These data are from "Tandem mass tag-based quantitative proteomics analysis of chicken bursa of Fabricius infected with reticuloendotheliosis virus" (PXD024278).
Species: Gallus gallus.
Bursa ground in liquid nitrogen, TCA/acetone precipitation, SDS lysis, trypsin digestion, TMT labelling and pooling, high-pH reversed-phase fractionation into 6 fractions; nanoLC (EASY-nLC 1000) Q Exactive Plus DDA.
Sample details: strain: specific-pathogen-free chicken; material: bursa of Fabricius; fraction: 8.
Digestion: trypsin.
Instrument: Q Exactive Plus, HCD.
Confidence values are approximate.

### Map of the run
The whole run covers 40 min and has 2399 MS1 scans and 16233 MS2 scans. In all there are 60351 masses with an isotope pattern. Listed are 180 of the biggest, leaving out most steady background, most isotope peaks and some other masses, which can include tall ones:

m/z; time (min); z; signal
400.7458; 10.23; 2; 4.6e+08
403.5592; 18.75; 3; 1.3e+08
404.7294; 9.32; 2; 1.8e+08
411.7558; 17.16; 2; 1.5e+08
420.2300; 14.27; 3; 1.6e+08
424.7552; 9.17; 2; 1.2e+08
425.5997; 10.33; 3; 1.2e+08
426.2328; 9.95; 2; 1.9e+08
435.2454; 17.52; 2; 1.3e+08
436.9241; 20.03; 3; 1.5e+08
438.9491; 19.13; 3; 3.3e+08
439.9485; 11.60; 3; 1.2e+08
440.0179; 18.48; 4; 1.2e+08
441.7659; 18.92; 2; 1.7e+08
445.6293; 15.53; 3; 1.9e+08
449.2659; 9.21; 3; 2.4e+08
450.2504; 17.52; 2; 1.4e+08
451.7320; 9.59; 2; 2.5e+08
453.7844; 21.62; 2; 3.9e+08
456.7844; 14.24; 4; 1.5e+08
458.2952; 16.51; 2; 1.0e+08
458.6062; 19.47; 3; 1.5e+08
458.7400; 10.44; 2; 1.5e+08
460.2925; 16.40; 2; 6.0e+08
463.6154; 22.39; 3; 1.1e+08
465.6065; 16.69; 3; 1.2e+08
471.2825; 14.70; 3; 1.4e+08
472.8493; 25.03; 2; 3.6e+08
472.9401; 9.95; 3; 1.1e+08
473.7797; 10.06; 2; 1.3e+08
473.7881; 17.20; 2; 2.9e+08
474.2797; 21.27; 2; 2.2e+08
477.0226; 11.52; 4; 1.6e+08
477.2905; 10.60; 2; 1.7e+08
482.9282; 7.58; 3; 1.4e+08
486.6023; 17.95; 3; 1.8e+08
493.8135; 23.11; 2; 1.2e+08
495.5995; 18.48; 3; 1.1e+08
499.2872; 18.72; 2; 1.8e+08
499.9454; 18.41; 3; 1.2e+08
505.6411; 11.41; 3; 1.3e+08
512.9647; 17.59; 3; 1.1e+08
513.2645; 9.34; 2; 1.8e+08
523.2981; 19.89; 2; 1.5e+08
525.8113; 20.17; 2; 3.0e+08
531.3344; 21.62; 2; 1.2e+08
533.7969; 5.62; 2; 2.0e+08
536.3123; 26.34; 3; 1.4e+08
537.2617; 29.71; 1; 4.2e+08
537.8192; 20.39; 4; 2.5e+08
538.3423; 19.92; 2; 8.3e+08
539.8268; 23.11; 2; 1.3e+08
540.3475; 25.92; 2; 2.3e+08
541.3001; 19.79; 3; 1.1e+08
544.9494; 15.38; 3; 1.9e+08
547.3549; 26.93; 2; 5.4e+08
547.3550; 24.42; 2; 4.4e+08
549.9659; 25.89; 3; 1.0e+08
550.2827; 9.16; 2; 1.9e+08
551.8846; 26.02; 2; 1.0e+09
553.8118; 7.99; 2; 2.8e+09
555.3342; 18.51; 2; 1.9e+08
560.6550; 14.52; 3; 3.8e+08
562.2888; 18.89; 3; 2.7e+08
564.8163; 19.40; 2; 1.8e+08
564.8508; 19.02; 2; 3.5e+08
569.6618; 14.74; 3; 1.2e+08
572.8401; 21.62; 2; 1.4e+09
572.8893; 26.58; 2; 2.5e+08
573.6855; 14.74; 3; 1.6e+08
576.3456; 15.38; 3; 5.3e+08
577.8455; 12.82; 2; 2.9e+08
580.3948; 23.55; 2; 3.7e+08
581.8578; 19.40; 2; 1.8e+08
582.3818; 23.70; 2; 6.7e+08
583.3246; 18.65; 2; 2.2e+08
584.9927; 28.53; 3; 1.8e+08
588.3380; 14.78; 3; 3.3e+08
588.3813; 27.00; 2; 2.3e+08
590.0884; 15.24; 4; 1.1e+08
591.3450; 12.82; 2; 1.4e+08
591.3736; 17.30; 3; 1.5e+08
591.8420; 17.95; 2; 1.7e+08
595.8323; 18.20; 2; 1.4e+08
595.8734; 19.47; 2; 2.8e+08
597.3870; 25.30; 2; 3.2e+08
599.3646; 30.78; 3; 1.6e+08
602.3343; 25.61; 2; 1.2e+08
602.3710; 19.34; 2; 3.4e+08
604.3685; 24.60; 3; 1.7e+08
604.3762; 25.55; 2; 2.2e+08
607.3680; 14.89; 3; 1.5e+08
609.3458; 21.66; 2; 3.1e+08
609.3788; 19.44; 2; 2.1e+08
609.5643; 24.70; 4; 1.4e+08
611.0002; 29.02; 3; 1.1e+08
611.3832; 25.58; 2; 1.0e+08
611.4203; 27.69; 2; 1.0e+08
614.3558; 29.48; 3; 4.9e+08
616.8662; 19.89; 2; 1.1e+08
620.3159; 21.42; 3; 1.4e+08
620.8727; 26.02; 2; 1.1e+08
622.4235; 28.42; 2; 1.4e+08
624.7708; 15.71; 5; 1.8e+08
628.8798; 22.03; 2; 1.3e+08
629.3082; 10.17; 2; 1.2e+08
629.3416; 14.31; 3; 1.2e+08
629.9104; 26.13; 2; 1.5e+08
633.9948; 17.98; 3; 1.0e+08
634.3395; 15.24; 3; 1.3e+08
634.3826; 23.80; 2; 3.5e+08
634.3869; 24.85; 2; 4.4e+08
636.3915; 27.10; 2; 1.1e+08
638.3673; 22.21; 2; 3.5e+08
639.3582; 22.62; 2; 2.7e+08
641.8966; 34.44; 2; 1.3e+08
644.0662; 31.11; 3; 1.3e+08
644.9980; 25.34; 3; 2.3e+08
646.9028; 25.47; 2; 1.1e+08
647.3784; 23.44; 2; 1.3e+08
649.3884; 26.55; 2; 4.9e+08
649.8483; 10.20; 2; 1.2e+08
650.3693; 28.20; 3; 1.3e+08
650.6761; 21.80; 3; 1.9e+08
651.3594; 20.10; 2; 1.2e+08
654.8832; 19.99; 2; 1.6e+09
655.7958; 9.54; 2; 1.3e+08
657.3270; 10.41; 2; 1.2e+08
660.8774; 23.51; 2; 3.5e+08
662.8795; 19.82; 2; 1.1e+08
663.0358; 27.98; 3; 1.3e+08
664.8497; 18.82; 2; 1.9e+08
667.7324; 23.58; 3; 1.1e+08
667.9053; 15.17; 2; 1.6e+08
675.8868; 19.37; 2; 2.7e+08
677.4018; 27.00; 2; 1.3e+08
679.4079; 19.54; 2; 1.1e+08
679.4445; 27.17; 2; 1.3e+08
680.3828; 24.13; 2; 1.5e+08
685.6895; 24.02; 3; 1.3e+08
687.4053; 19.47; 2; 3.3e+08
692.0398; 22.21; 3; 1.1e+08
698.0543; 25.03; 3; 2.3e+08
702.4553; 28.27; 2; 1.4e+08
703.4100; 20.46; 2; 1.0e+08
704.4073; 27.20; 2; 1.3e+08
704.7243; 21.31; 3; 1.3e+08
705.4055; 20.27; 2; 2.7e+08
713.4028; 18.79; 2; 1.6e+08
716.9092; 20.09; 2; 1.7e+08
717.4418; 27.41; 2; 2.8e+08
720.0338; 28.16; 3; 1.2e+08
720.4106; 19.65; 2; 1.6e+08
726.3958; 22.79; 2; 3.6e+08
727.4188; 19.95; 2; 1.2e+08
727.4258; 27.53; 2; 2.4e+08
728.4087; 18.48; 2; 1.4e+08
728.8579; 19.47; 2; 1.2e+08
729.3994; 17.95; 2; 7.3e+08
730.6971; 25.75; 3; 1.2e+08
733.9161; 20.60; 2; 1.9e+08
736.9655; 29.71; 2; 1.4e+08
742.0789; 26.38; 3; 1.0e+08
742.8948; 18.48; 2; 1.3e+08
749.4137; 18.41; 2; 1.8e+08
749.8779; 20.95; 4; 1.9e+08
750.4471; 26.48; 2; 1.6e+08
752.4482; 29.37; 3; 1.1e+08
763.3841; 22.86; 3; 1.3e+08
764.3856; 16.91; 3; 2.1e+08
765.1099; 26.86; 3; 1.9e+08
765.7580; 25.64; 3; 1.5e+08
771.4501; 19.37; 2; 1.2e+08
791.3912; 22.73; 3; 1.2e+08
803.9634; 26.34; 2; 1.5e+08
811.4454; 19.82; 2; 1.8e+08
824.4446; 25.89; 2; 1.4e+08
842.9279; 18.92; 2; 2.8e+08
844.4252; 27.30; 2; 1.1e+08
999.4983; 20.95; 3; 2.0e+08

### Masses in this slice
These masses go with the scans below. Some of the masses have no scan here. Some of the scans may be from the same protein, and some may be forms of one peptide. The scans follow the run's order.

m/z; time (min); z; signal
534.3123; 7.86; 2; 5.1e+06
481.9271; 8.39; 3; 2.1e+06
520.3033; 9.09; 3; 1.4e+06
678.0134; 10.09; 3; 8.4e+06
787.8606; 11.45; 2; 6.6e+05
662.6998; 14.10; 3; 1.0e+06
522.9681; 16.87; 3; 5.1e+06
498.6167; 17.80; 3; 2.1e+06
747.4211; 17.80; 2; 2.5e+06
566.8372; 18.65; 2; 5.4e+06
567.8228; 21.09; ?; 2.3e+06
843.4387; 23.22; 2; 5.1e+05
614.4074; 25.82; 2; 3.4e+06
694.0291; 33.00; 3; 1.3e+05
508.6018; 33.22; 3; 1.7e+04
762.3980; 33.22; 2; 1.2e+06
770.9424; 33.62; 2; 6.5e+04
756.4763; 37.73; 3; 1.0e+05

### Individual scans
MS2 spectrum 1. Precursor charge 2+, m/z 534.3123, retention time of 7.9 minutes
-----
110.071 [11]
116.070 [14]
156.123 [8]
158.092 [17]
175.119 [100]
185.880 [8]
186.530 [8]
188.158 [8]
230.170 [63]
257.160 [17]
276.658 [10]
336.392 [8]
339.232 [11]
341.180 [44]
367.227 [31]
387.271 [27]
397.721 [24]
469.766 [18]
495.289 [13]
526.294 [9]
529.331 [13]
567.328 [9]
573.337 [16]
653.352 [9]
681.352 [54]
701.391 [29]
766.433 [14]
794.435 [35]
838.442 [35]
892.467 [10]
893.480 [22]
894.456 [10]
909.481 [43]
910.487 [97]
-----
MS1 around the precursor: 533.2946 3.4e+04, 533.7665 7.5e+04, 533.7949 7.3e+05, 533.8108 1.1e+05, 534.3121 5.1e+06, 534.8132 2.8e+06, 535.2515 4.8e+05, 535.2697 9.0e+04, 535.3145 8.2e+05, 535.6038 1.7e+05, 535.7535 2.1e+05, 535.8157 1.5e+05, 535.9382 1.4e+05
Interpretation: [+229.1629]-HQGELVR - leaning, 75%
Source protein: Glycine--tRNA ligase (A0A8V1AAU9), if the peptide is right
Peaks accounted for:
175.12	y1
387.27	y3
573.34	y5
701.39	y6
367.23	b1
495.29	b2
681.35	b4
341.18	b4++
794.44	b5
397.72	b5++
158.09	y1-NH3
257.16	y2-NH3
339.23	a1
653.35	a4
110.07	immonium H
230.17	intact tag

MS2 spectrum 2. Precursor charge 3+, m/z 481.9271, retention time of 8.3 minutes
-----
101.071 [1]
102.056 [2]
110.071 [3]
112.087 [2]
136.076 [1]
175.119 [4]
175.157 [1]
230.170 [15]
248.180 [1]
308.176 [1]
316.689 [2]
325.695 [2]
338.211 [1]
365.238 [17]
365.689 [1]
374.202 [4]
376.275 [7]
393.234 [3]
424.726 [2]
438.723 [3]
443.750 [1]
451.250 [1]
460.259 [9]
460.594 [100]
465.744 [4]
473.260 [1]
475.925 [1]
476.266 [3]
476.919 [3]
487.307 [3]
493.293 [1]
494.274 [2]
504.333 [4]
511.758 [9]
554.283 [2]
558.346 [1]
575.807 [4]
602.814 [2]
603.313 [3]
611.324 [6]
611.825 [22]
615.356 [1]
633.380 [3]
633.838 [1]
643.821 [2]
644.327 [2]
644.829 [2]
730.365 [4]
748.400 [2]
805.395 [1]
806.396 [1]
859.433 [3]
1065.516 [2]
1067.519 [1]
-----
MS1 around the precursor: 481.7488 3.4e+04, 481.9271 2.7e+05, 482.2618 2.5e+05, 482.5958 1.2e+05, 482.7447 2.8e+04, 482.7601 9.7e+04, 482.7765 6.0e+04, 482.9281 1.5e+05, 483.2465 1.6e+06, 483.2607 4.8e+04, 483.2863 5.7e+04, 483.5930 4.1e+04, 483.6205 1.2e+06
Interpretation: [+229.1629]-YM[+15.9949]RDEQK[+229.1629] - fairly confident, 90%
Source protein: Eukaryotic translation initiation factor 4 gamma 1 (EIF4G1, A0A8V0Z8Y0)
Peaks accounted for:
376.28	y1
504.33	y2
633.38	y3
748.40	y4
393.23	b1
487.31	y2-NH3
443.75	y5-H2O++
365.24	a1
460.59	precursor-CH4SO+++
475.93	precursor-H2O+++
101.07	immonium Q
102.06	immonium E
112.09	immonium R-NH3
136.08	immonium Y
230.17	intact tag

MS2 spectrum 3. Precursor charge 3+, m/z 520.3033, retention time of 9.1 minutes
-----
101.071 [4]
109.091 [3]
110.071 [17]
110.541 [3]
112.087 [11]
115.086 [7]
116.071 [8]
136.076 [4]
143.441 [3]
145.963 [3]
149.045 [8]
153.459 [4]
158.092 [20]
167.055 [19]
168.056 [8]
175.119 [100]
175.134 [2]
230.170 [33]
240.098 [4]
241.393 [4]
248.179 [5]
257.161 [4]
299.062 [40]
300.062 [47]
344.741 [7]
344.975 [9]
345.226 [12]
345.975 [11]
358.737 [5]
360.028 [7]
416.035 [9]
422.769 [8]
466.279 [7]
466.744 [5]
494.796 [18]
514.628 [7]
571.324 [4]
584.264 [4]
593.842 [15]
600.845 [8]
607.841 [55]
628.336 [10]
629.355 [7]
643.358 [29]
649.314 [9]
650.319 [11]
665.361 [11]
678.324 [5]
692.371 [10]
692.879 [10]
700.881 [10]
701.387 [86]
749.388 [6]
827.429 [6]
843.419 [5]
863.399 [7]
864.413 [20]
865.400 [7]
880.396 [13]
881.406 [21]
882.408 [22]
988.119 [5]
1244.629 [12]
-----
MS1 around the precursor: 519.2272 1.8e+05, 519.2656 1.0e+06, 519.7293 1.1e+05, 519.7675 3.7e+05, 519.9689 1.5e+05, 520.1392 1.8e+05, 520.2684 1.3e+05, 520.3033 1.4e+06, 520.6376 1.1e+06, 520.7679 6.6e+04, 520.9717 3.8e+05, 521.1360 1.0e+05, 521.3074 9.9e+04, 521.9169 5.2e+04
Interpretation: [+229.1629]-EK[+229.1629]QSGPEAVR - confident, 99%
Source protein: Eukaryotic translation initiation factor 4 gamma 1 (EIF4G1, A0A8V0Z8Y0)
Peaks accounted for:
175.12	y1
345.23	y3
571.32	y5
628.34	y6
843.42	y8
600.85	y9++
358.74	b2++
422.77	b3++
466.28	b4++
494.80	b5++
607.84	b7++
643.36	b8++
158.09	y1-NH3
257.16	y2-NH3
514.63	precursor-NH3+++
101.07	immonium Q
112.09	immonium R-NH3
230.17	intact tag

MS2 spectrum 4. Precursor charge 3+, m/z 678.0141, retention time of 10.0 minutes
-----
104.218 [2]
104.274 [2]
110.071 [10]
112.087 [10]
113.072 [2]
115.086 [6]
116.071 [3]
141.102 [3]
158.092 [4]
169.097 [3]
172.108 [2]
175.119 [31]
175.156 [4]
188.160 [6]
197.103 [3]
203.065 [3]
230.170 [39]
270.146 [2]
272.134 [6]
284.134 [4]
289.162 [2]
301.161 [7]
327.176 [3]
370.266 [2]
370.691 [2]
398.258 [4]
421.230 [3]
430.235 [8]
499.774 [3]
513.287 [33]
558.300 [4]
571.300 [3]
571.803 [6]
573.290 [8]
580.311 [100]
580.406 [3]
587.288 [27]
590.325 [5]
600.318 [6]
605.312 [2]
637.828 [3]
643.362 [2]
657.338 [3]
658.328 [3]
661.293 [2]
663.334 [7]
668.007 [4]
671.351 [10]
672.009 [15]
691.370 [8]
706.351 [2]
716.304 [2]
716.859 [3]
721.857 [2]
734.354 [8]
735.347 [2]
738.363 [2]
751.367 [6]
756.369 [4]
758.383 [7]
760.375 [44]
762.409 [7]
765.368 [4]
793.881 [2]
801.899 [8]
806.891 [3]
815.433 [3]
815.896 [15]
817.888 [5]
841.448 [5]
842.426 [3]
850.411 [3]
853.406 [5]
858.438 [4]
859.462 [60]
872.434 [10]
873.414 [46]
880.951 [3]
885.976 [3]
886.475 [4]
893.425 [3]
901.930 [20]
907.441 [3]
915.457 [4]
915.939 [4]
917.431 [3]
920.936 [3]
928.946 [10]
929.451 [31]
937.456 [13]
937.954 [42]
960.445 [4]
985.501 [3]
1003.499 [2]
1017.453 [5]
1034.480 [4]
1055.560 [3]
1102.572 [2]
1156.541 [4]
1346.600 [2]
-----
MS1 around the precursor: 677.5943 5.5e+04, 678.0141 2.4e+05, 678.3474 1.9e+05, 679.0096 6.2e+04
Interpretation: [+229.1629]-PADSASDSGRPATSTLNR - confident, 99%
Source protein: Eukaryotic translation initiation factor 4 gamma 1 (EIF4G1, A0A8V0Z8Y0)
Peaks accounted for:
175.12	y1
289.16	y2
590.33	y5
691.37	y6
762.41	y7
859.46	y8
430.24	y8++
580.31	y11++
637.83	y12++
716.86	y14++
760.38	y15++
817.89	y16++
853.41	y17++
398.26	b2
513.29	b3
600.32	b4
671.35	b5
758.38	b6
873.41	b7
960.45	b8
587.29	b10++
721.86	b13++
765.37	b14++
815.90	b15++
872.43	b16++
929.45	b17++
158.09	y1-NH3
272.13	y2-NH3
841.45	y8-H2O
421.23	y8-H2O++
499.77	y9-NH3++
1055.56	y10-NH3
571.30	y11-H2O++
571.80	y11-NH3++
751.37	y15-H2O++
1156.54	b10-NH3
756.37	b14-H2O++
806.89	b15-H2O++
370.27	a2
643.36	a5
672.01	precursor-H2O+++
141.10	int PA-CO
169.10	int PA
203.07	int DS
270.15	int PAT
301.16	int SGR
112.09	immonium R-NH3
230.17	intact tag

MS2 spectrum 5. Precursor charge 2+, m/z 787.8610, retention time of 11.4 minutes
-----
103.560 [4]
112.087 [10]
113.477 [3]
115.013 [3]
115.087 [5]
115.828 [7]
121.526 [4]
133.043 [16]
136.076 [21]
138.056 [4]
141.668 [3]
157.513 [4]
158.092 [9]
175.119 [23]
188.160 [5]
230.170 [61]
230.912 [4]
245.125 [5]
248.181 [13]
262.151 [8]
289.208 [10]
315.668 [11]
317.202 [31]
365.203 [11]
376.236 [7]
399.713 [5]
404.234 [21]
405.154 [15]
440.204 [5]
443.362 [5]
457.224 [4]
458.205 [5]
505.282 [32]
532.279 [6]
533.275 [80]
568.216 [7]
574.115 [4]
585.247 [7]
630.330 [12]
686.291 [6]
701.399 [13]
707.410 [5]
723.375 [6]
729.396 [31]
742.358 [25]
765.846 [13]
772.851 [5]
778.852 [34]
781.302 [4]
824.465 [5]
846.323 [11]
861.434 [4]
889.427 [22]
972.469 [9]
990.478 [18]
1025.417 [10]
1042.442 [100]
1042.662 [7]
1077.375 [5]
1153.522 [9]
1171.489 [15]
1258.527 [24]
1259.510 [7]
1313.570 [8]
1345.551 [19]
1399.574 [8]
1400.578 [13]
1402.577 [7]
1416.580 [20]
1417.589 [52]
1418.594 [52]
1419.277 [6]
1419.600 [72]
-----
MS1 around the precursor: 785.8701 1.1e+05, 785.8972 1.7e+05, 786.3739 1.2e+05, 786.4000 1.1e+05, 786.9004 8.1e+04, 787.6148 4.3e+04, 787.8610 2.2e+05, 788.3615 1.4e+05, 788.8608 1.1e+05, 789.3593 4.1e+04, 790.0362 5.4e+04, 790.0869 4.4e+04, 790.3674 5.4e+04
Interpretation: [+229.1629]-SSEPVC[+57.0215]TYC[+57.0215]SR - confident, 99%
Source protein: Zinc finger protein 185 with LIM domain (ZNF185, A0A8V0YIF5)
Peaks accounted for:
175.12	y1
262.15	y2
585.25	y4
686.29	y5
846.32	y6
1042.44	y8
1171.49	y9
1258.53	y10
317.20	b1
404.23	b2
533.28	b3
630.33	b4
729.40	b5
889.43	b6
990.48	b7
1313.57	b9
158.09	y1-NH3
245.13	y2-NH3
405.15	y3-NH3
568.22	y4-NH3
1025.42	y8-NH3
972.47	b7-H2O
289.21	a1
376.24	a2
505.28	a3
701.40	a5
861.43	a6
778.85	precursor-H2O++
458.21	int PVC[+57.0215]T
781.30	int PVC[+57.0215]TYC[+57.0215]
112.09	immonium R-NH3
133.04	immonium C(cam)
136.08	immonium Y
230.17	intact tag

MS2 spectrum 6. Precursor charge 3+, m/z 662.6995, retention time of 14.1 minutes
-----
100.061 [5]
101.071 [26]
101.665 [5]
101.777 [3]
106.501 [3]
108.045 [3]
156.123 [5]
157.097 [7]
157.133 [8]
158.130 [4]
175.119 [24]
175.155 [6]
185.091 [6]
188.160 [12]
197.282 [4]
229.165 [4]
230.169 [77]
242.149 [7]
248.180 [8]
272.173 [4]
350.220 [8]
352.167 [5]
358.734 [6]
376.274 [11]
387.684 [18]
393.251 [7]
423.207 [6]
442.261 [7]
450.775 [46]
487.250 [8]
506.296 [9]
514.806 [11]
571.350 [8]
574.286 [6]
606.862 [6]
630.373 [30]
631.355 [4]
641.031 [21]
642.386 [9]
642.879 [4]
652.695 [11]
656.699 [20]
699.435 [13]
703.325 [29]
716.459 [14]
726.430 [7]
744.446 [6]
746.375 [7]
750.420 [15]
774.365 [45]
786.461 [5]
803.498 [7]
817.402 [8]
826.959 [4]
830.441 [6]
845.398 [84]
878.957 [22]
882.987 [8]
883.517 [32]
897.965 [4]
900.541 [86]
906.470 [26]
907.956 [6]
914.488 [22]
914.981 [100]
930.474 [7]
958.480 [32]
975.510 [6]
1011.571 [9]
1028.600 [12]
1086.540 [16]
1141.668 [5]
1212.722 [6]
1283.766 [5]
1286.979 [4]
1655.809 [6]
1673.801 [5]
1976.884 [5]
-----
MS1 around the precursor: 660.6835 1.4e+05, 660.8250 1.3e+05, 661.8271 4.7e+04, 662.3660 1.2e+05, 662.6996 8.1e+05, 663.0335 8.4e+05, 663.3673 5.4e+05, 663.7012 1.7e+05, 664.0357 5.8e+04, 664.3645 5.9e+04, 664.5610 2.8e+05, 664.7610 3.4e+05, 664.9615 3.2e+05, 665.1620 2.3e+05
Interpretation: [+229.1629]-PC[+57.0215]SEAALQPSPSK[+229.1629]R - confident, 99%
Source protein: Deoxyuridine 5'-triphosphate nucleotidohydrolase (DUT, A0A1L1RUW7)
Peaks accounted for:
175.12	y1
716.46	y4
358.73	y4++
803.50	y5
900.54	y6
450.78	y6++
1028.60	y7
514.81	y7++
1141.67	y8
571.35	y8++
1212.72	y9
606.86	y9++
1283.77	y10
642.39	y10++
750.42	y12++
830.44	y13++
487.25	b2
574.29	b3
703.33	b4
774.37	b5
845.40	b6
958.48	b7
1086.54	b8
699.44	y4-NH3
350.22	y4-NH3++
786.46	y5-NH3
393.25	y5-H2O++
883.52	y6-NH3
442.26	y6-NH3++
1011.57	y7-NH3
506.30	y7-NH3++
897.97	b13-NH3++
817.40	a6
656.70	precursor-H2O+++
157.10	int PS-CO
185.09	int PS
242.15	int LQ
726.43	int PSPSK[+229.1629]
101.07	immonium Q
230.17	intact tag

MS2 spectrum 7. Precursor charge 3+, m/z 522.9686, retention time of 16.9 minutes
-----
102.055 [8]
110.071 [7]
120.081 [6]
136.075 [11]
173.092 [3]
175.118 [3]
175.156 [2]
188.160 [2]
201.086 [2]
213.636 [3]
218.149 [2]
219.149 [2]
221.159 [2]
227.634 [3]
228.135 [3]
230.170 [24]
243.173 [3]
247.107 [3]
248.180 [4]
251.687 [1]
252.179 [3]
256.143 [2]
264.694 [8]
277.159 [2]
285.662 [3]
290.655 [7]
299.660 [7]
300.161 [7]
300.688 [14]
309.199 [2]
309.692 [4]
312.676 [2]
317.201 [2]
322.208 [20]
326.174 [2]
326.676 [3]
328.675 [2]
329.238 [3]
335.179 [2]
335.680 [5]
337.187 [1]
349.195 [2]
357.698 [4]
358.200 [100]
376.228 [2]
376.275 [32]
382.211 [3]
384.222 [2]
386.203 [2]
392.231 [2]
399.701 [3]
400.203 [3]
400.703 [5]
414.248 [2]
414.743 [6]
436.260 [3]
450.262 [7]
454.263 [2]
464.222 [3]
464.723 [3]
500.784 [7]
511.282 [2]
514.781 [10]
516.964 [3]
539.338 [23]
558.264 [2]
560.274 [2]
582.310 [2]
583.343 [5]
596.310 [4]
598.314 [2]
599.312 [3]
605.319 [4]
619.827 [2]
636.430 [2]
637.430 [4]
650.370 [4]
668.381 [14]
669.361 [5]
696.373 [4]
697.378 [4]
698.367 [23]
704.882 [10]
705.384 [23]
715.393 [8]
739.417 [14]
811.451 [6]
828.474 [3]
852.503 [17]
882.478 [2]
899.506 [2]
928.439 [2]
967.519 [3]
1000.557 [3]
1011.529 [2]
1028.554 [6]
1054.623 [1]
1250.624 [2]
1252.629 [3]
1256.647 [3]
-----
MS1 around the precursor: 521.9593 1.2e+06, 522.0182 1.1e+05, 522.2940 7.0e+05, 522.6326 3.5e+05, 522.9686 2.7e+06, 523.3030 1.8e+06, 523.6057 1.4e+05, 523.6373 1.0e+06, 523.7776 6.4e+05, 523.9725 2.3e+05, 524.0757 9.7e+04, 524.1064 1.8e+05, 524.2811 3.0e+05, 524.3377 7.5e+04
Interpretation: [+229.1629]-VRDDIAEYK[+229.1629] - confident, 99%
Source protein: Bystin like (BYSL, A0A8V1A650)
Peaks accounted for:
376.28	y1
539.34	y2
668.38	y3
739.42	y4
852.50	y5
967.52	y6
619.83	y8++
329.24	b1
243.17	b2++
300.69	b3++
715.39	b4
358.20	b4++
828.47	b5
414.74	b5++
899.51	b6
450.26	b6++
1028.55	b7
514.78	b7++
596.31	b8++
650.37	y3-H2O
583.34	b3-NH3
697.38	b4-H2O
698.37	b4-NH3
349.20	b4-H2O++
811.45	b5-NH3
1011.53	b7-NH3
1000.56	a7
516.96	precursor-H2O+++
173.09	int AE-CO
201.09	int AE
102.06	immonium E
136.08	immonium Y
230.17	intact tag

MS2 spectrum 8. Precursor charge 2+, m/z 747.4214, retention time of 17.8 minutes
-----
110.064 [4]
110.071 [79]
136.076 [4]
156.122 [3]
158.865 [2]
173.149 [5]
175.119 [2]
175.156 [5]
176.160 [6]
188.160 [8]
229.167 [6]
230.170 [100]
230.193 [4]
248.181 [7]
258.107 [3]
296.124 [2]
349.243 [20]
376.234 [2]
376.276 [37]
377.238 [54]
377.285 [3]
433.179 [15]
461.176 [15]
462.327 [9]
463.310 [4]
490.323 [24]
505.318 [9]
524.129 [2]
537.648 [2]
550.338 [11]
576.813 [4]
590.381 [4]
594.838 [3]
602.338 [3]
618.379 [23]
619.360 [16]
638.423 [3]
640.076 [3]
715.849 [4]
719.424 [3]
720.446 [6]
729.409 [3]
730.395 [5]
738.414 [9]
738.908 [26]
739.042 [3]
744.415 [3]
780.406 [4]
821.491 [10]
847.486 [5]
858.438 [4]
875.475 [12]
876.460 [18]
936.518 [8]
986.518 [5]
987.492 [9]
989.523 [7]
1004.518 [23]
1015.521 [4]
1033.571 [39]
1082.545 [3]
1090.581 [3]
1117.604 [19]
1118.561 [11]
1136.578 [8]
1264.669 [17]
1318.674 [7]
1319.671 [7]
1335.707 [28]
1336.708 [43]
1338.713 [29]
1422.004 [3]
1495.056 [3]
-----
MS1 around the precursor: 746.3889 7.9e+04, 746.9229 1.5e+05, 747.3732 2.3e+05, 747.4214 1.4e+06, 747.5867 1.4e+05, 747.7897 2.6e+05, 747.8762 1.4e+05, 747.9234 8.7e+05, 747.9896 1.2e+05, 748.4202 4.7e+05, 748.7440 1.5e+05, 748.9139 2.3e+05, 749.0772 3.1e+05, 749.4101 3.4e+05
Interpretation: [+229.1629]-FIQEQNEK[+229.1629] - confident, 99%
Source protein: Golgin subfamily A member 7 (GOLGA7, Q5ZLC9)
Peaks accounted for:
376.28	y1
505.32	y2
619.36	y3
876.46	y5
1004.52	y6
1117.60	y7
377.24	b1
490.32	b2
618.38	b3
875.48	b5
989.52	b6
1118.56	b7
602.34	y3-NH3
986.52	y6-H2O
987.49	y6-NH3
729.41	b4-H2O
730.40	b4-NH3
349.24	a1
462.33	a2
590.38	a3
847.49	a5
738.41	precursor-H2O++
738.91	precursor-NH3++
230.17	intact tag

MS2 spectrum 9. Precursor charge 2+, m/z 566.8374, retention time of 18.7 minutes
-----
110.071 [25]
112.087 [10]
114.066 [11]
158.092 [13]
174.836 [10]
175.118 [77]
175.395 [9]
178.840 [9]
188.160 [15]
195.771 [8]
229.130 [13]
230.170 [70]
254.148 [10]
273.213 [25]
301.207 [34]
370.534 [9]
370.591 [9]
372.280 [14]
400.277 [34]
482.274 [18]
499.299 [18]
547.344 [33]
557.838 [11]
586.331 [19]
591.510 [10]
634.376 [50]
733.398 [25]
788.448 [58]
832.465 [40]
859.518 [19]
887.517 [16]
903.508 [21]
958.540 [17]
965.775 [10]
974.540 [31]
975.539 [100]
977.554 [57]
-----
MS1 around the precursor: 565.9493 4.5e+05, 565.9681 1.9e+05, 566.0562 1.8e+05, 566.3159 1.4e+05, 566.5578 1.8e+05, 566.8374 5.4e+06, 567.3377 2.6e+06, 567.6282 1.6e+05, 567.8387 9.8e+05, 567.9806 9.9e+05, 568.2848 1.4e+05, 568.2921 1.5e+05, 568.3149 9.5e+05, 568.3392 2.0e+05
Interpretation: [+229.1629]-AVFSPGVAR - confident, 99%
Source protein: Integrin subunit alpha D (ITGAD, A0A8V0Z045)
Peaks accounted for:
175.12	y1
499.30	y5
586.33	y6
733.40	y7
832.47	y8
301.21	b1
400.28	b2
547.34	b3
634.38	b4
788.45	b6
887.52	b7
158.09	y1-NH3
229.13	y2-NH3
482.27	y5-NH3
273.21	a1
372.28	a2
859.52	a7
557.84	precursor-H2O++
254.15	int PGV
112.09	immonium R-NH3
230.17	intact tag

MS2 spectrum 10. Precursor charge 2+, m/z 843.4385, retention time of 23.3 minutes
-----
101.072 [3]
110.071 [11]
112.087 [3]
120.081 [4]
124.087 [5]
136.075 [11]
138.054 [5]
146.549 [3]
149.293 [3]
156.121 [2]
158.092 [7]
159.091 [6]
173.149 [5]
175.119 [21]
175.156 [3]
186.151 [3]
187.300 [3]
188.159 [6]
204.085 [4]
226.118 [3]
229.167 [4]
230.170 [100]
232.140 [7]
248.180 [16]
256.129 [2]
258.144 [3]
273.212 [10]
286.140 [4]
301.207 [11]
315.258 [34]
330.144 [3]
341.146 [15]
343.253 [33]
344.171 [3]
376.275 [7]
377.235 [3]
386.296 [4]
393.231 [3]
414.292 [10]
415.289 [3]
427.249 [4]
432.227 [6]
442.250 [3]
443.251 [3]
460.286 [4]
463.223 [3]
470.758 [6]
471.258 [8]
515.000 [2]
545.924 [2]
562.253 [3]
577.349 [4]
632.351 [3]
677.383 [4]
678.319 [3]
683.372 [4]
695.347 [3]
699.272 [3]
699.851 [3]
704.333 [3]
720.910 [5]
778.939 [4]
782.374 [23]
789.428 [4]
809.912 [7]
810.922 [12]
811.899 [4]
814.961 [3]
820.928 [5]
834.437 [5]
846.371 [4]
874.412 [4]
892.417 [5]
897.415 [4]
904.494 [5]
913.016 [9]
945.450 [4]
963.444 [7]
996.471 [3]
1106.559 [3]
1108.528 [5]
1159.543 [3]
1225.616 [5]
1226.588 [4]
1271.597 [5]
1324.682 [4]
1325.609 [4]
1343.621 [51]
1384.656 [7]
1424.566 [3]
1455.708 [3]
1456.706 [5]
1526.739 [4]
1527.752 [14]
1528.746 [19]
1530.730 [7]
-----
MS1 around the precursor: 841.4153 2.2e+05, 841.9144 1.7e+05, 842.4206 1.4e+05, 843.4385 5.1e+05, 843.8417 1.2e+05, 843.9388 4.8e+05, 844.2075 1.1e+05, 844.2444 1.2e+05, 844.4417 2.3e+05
Interpretation: [+229.1629]-IPSYVDSQGFSTR - fairly confident, 95%
Source protein: Zinc finger protein 185 with LIM domain (ZNF185, A0A8V0YIF5)
Peaks accounted for:
175.12	y1
695.35	y6
782.37	y7
897.42	y8
996.47	y9
1159.54	y10
1343.62	y12
343.25	b1
904.49	b6
158.09	y1-NH3
678.32	y6-NH3
1325.61	y12-H2O
315.26	a1
834.44	precursor-H2O++
562.25	int PSYVD
101.07	immonium Q
112.09	immonium R-NH3
120.08	immonium F
136.08	immonium Y
230.17	intact tag

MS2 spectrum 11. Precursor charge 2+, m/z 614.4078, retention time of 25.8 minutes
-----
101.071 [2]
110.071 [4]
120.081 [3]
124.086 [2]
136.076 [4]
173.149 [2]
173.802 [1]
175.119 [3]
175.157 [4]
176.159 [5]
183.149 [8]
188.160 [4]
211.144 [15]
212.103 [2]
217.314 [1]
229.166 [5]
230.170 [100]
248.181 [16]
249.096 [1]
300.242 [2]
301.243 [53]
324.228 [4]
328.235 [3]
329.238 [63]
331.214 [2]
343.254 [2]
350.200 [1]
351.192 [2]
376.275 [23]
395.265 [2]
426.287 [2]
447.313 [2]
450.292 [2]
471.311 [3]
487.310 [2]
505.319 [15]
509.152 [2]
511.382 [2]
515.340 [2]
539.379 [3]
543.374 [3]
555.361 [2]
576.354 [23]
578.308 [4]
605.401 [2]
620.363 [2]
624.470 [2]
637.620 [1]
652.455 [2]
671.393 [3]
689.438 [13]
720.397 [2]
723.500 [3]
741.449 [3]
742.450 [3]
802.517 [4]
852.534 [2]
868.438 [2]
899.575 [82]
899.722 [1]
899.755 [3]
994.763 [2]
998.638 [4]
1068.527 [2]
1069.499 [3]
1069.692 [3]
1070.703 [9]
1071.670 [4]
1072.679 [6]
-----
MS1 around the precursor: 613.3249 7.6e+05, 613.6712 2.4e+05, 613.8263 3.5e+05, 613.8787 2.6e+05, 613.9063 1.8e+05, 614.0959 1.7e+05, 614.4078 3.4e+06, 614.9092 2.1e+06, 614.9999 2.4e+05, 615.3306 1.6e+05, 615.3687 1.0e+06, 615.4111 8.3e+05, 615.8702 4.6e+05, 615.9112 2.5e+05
Interpretation: [+229.1629]-VPLIAEK[+229.1629] - confident, 99%
Source protein: Glycine--tRNA ligase (A0A8V1AAU9)
Peaks accounted for:
376.28	y1
505.32	y2
576.35	y3
689.44	y4
802.52	y5
899.58	y6
450.29	y6++
329.24	b1
426.29	b2
539.38	b3
652.46	b4
723.50	b5
852.53	b6
487.31	y2-H2O
301.24	a1
511.38	a3
605.40	precursor-H2O++
183.15	int PL-CO
211.14	int PL
324.23	int PLI
395.27	int PLIA
230.17	intact tag

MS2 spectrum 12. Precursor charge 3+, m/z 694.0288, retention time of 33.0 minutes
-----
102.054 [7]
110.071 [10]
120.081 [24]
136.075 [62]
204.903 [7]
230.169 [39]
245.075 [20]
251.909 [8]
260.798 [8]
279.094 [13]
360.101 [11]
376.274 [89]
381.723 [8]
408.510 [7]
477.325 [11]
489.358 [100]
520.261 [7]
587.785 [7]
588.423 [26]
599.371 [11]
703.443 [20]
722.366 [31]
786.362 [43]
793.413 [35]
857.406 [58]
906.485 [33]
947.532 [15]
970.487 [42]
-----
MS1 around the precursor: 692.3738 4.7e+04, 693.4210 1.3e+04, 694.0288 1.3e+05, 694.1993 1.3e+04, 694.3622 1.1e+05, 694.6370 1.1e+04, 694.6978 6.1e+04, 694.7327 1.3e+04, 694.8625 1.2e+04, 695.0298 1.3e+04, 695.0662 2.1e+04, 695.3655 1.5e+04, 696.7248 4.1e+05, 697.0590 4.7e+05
Interpretation: [+229.1629]-M[+15.9949]FFDALYDEDVIK[+229.1629] - confident, 99%
Source protein: Eukaryotic translation initiation factor 4 gamma 1 (EIF4G1, A0A8V0Z8Y0)
Peaks accounted for:
376.27	y1
489.36	y2
588.42	y3
703.44	y4
947.53	y6
786.36	b4
857.41	b5
970.49	b6
722.37	b4-CH4SO
906.49	b6-CH4SO
245.08	int DE
279.09	int YD
360.10	int DED
102.05	immonium E
120.08	immonium F
136.08	immonium Y
230.17	intact tag

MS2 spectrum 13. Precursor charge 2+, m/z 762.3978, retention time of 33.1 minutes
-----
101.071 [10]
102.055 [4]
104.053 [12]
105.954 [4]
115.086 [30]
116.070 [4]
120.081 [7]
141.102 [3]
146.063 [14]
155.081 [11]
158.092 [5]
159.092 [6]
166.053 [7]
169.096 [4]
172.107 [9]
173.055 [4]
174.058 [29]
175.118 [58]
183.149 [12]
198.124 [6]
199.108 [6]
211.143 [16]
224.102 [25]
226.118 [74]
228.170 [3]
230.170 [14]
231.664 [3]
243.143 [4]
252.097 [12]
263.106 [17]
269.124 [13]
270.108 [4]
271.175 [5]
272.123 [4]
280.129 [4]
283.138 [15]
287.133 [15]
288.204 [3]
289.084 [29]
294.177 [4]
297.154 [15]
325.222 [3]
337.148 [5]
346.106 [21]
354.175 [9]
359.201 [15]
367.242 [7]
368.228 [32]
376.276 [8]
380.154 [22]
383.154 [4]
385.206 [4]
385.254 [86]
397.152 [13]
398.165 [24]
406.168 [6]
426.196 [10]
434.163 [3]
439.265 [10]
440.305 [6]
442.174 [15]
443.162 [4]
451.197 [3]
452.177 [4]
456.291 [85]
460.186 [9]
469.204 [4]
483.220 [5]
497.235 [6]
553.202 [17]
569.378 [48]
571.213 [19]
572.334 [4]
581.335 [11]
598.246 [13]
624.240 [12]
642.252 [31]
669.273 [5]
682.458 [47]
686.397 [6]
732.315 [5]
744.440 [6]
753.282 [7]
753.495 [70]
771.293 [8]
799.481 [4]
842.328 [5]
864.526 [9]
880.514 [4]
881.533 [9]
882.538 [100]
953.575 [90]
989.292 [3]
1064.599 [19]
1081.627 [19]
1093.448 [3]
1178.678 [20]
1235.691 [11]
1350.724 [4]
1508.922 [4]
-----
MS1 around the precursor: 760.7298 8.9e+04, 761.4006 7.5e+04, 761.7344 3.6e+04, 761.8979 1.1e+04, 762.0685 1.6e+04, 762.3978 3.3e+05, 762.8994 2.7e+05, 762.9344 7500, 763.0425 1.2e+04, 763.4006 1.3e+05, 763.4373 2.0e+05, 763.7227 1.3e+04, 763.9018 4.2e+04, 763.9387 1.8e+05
Interpretation: [+42.0106]-MDGPQAEALLAPLR - confident, 99%
Source protein: Glycine--tRNA ligase (A0A8V1AAU9)
Peaks accounted for:
175.12	y1
288.20	y2
385.25	y3
456.29	y4
569.38	y5
682.46	y6
753.50	y7
882.54	y8
953.58	y9
1081.63	y10
1178.68	y11
1235.69	y12
1350.72	y13
174.06	b1
289.08	b2
346.11	b3
443.16	b4
571.21	b5
642.25	b6
771.29	b7
842.33	b8
158.09	y1-NH3
271.18	y2-NH3
367.24	y3-H2O
368.23	y3-NH3
439.27	y4-NH3
864.53	y8-H2O
1064.60	y10-NH3
581.34	y11-NH3++
553.20	b5-H2O
624.24	b6-H2O
753.28	b7-H2O
146.06	a1
141.10	int AP-CO
155.08	int GP
169.10	int AP
173.06	int DG
183.15	int PL-CO
198.12	int PQ-CO
211.14	int PL
226.12	int PQ
270.11	int DGP
272.12	int AEA
283.14	int GPQ
297.15	int PQA
354.18	int GPQA
385.21	int AEAL
398.17	int DGPQ
426.20	int PQAE
497.24	int PQAEA
101.07	immonium Q
102.06	immonium E
104.05	immonium M

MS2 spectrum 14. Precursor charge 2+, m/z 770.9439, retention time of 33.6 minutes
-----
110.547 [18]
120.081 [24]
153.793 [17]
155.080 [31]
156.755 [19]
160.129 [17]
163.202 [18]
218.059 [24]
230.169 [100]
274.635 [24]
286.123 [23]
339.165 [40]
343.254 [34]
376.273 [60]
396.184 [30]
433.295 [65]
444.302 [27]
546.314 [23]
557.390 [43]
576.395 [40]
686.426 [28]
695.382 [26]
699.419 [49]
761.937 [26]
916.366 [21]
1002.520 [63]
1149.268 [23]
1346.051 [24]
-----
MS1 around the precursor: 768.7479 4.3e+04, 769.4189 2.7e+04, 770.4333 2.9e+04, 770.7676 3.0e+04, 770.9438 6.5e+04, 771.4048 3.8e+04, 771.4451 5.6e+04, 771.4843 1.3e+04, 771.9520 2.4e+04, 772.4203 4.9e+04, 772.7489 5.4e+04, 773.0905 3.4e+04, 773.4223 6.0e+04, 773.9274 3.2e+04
Interpretation: unidentified

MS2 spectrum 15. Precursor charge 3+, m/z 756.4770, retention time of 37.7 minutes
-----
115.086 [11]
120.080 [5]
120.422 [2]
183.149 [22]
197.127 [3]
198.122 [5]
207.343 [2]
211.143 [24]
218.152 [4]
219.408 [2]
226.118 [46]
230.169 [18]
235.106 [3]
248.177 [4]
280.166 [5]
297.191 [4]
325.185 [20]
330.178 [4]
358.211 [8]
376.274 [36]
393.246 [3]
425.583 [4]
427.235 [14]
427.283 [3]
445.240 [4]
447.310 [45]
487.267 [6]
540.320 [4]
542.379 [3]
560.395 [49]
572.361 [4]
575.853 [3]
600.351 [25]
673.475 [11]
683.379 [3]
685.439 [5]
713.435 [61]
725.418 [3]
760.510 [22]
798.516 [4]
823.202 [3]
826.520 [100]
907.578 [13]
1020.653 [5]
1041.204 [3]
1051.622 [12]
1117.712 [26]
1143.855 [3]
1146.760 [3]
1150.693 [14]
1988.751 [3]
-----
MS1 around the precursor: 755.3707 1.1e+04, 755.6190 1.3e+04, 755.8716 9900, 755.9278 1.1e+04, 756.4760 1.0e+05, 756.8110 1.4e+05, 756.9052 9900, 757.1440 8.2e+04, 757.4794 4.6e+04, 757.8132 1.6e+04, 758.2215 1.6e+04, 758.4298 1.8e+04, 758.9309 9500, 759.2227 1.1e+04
Interpretation: [+229.1629]-EQLIIPQVPLFSILAK[+229.1629] - confident, 99%
Source protein: Ubiquitin carboxyl-terminal hydrolase 39 (USP39, A0A8V0X2A6)
Peaks accounted for:
376.27	y1
447.31	y2
560.40	y3
673.48	y4
760.51	y5
907.58	y6
1020.65	y7
1117.71	y8
487.27	b2
600.35	b3
713.44	b4
826.52	b5
1051.62	b7
1150.69	b8
542.38	y3-H2O
572.36	a3
685.44	a4
183.15	int IP-CO
197.13	int VP
198.12	int PQ-CO
211.14	int IP
226.12	int PQ
235.11	int FS
325.19	int PQV
358.21	int PLF
445.24	int PLFS
120.08	immonium F
230.17	intact tag

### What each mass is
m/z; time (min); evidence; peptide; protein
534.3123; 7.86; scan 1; [+229.1629]-HQGELVR (uncertain); Glycine--tRNA ligase (A0A8V1AAU9), if the peptide is right
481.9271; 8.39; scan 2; [+229.1629]-YM[+15.9949]RDEQK[+229.1629]; EIF4G1
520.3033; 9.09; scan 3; [+229.1629]-EK[+229.1629]QSGPEAVR; EIF4G1
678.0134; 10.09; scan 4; [+229.1629]-PADSASDSGRPATSTLNR; EIF4G1
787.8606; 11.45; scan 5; [+229.1629]-SSEPVC[+57.0215]TYC[+57.0215]SR; ZNF185
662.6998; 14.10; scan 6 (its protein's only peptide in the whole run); [+229.1629]-PC[+57.0215]SEAALQPSPSK[+229.1629]R; DUT (rests on one peptide)
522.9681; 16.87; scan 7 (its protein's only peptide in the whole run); [+229.1629]-VRDDIAEYK[+229.1629]; BYSL (rests on one peptide)
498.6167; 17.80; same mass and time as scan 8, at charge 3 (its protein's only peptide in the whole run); [+229.1629]-FIQEQNEK[+229.1629]; GOLGA7 (rests on one peptide)
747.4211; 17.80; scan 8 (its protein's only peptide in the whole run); [+229.1629]-FIQEQNEK[+229.1629]; GOLGA7 (rests on one peptide)
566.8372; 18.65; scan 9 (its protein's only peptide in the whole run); [+229.1629]-AVFSPGVAR; ITGAD (rests on one peptide)
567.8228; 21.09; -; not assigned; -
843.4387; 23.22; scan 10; [+229.1629]-IPSYVDSQGFSTR; ZNF185
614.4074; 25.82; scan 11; [+229.1629]-VPLIAEK[+229.1629]; Glycine--tRNA ligase (A0A8V1AAU9)
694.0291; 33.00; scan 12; [+229.1629]-M[+15.9949]FFDALYDEDVIK[+229.1629]; EIF4G1
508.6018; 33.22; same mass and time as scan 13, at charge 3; [+42.0106]-MDGPQAEALLAPLR; Glycine--tRNA ligase (A0A8V1AAU9)
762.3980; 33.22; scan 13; [+42.0106]-MDGPQAEALLAPLR; Glycine--tRNA ligase (A0A8V1AAU9)
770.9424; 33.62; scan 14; not assigned; -
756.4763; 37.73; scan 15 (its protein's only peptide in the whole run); [+229.1629]-EQLIIPQVPLFSILAK[+229.1629]; USP39 (rests on one peptide)

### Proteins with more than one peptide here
- Scans 2, 3, 4 and 12: 4 peptides of Eukaryotic translation initiation factor 4 gamma 1 (EIF4G1, A0A8V0Z8Y0). These scans cover residues 1146-1163, 1245-1254, 1562-1568 and 1592-1604 of its 1647 residues.
- Scans 5 and 10: 2 peptides of Zinc finger protein 185 with LIM domain (ZNF185, A0A8V0YIF5). These scans cover residues 647-659 and 815-825 of its 880 residues.
- Scans 11 and 13: 2 peptides of Glycine--tRNA ligase (A0A8V1AAU9). These scans cover residues 41-54 and 464-470 of its 733 residues. Scan 1 may belong here too.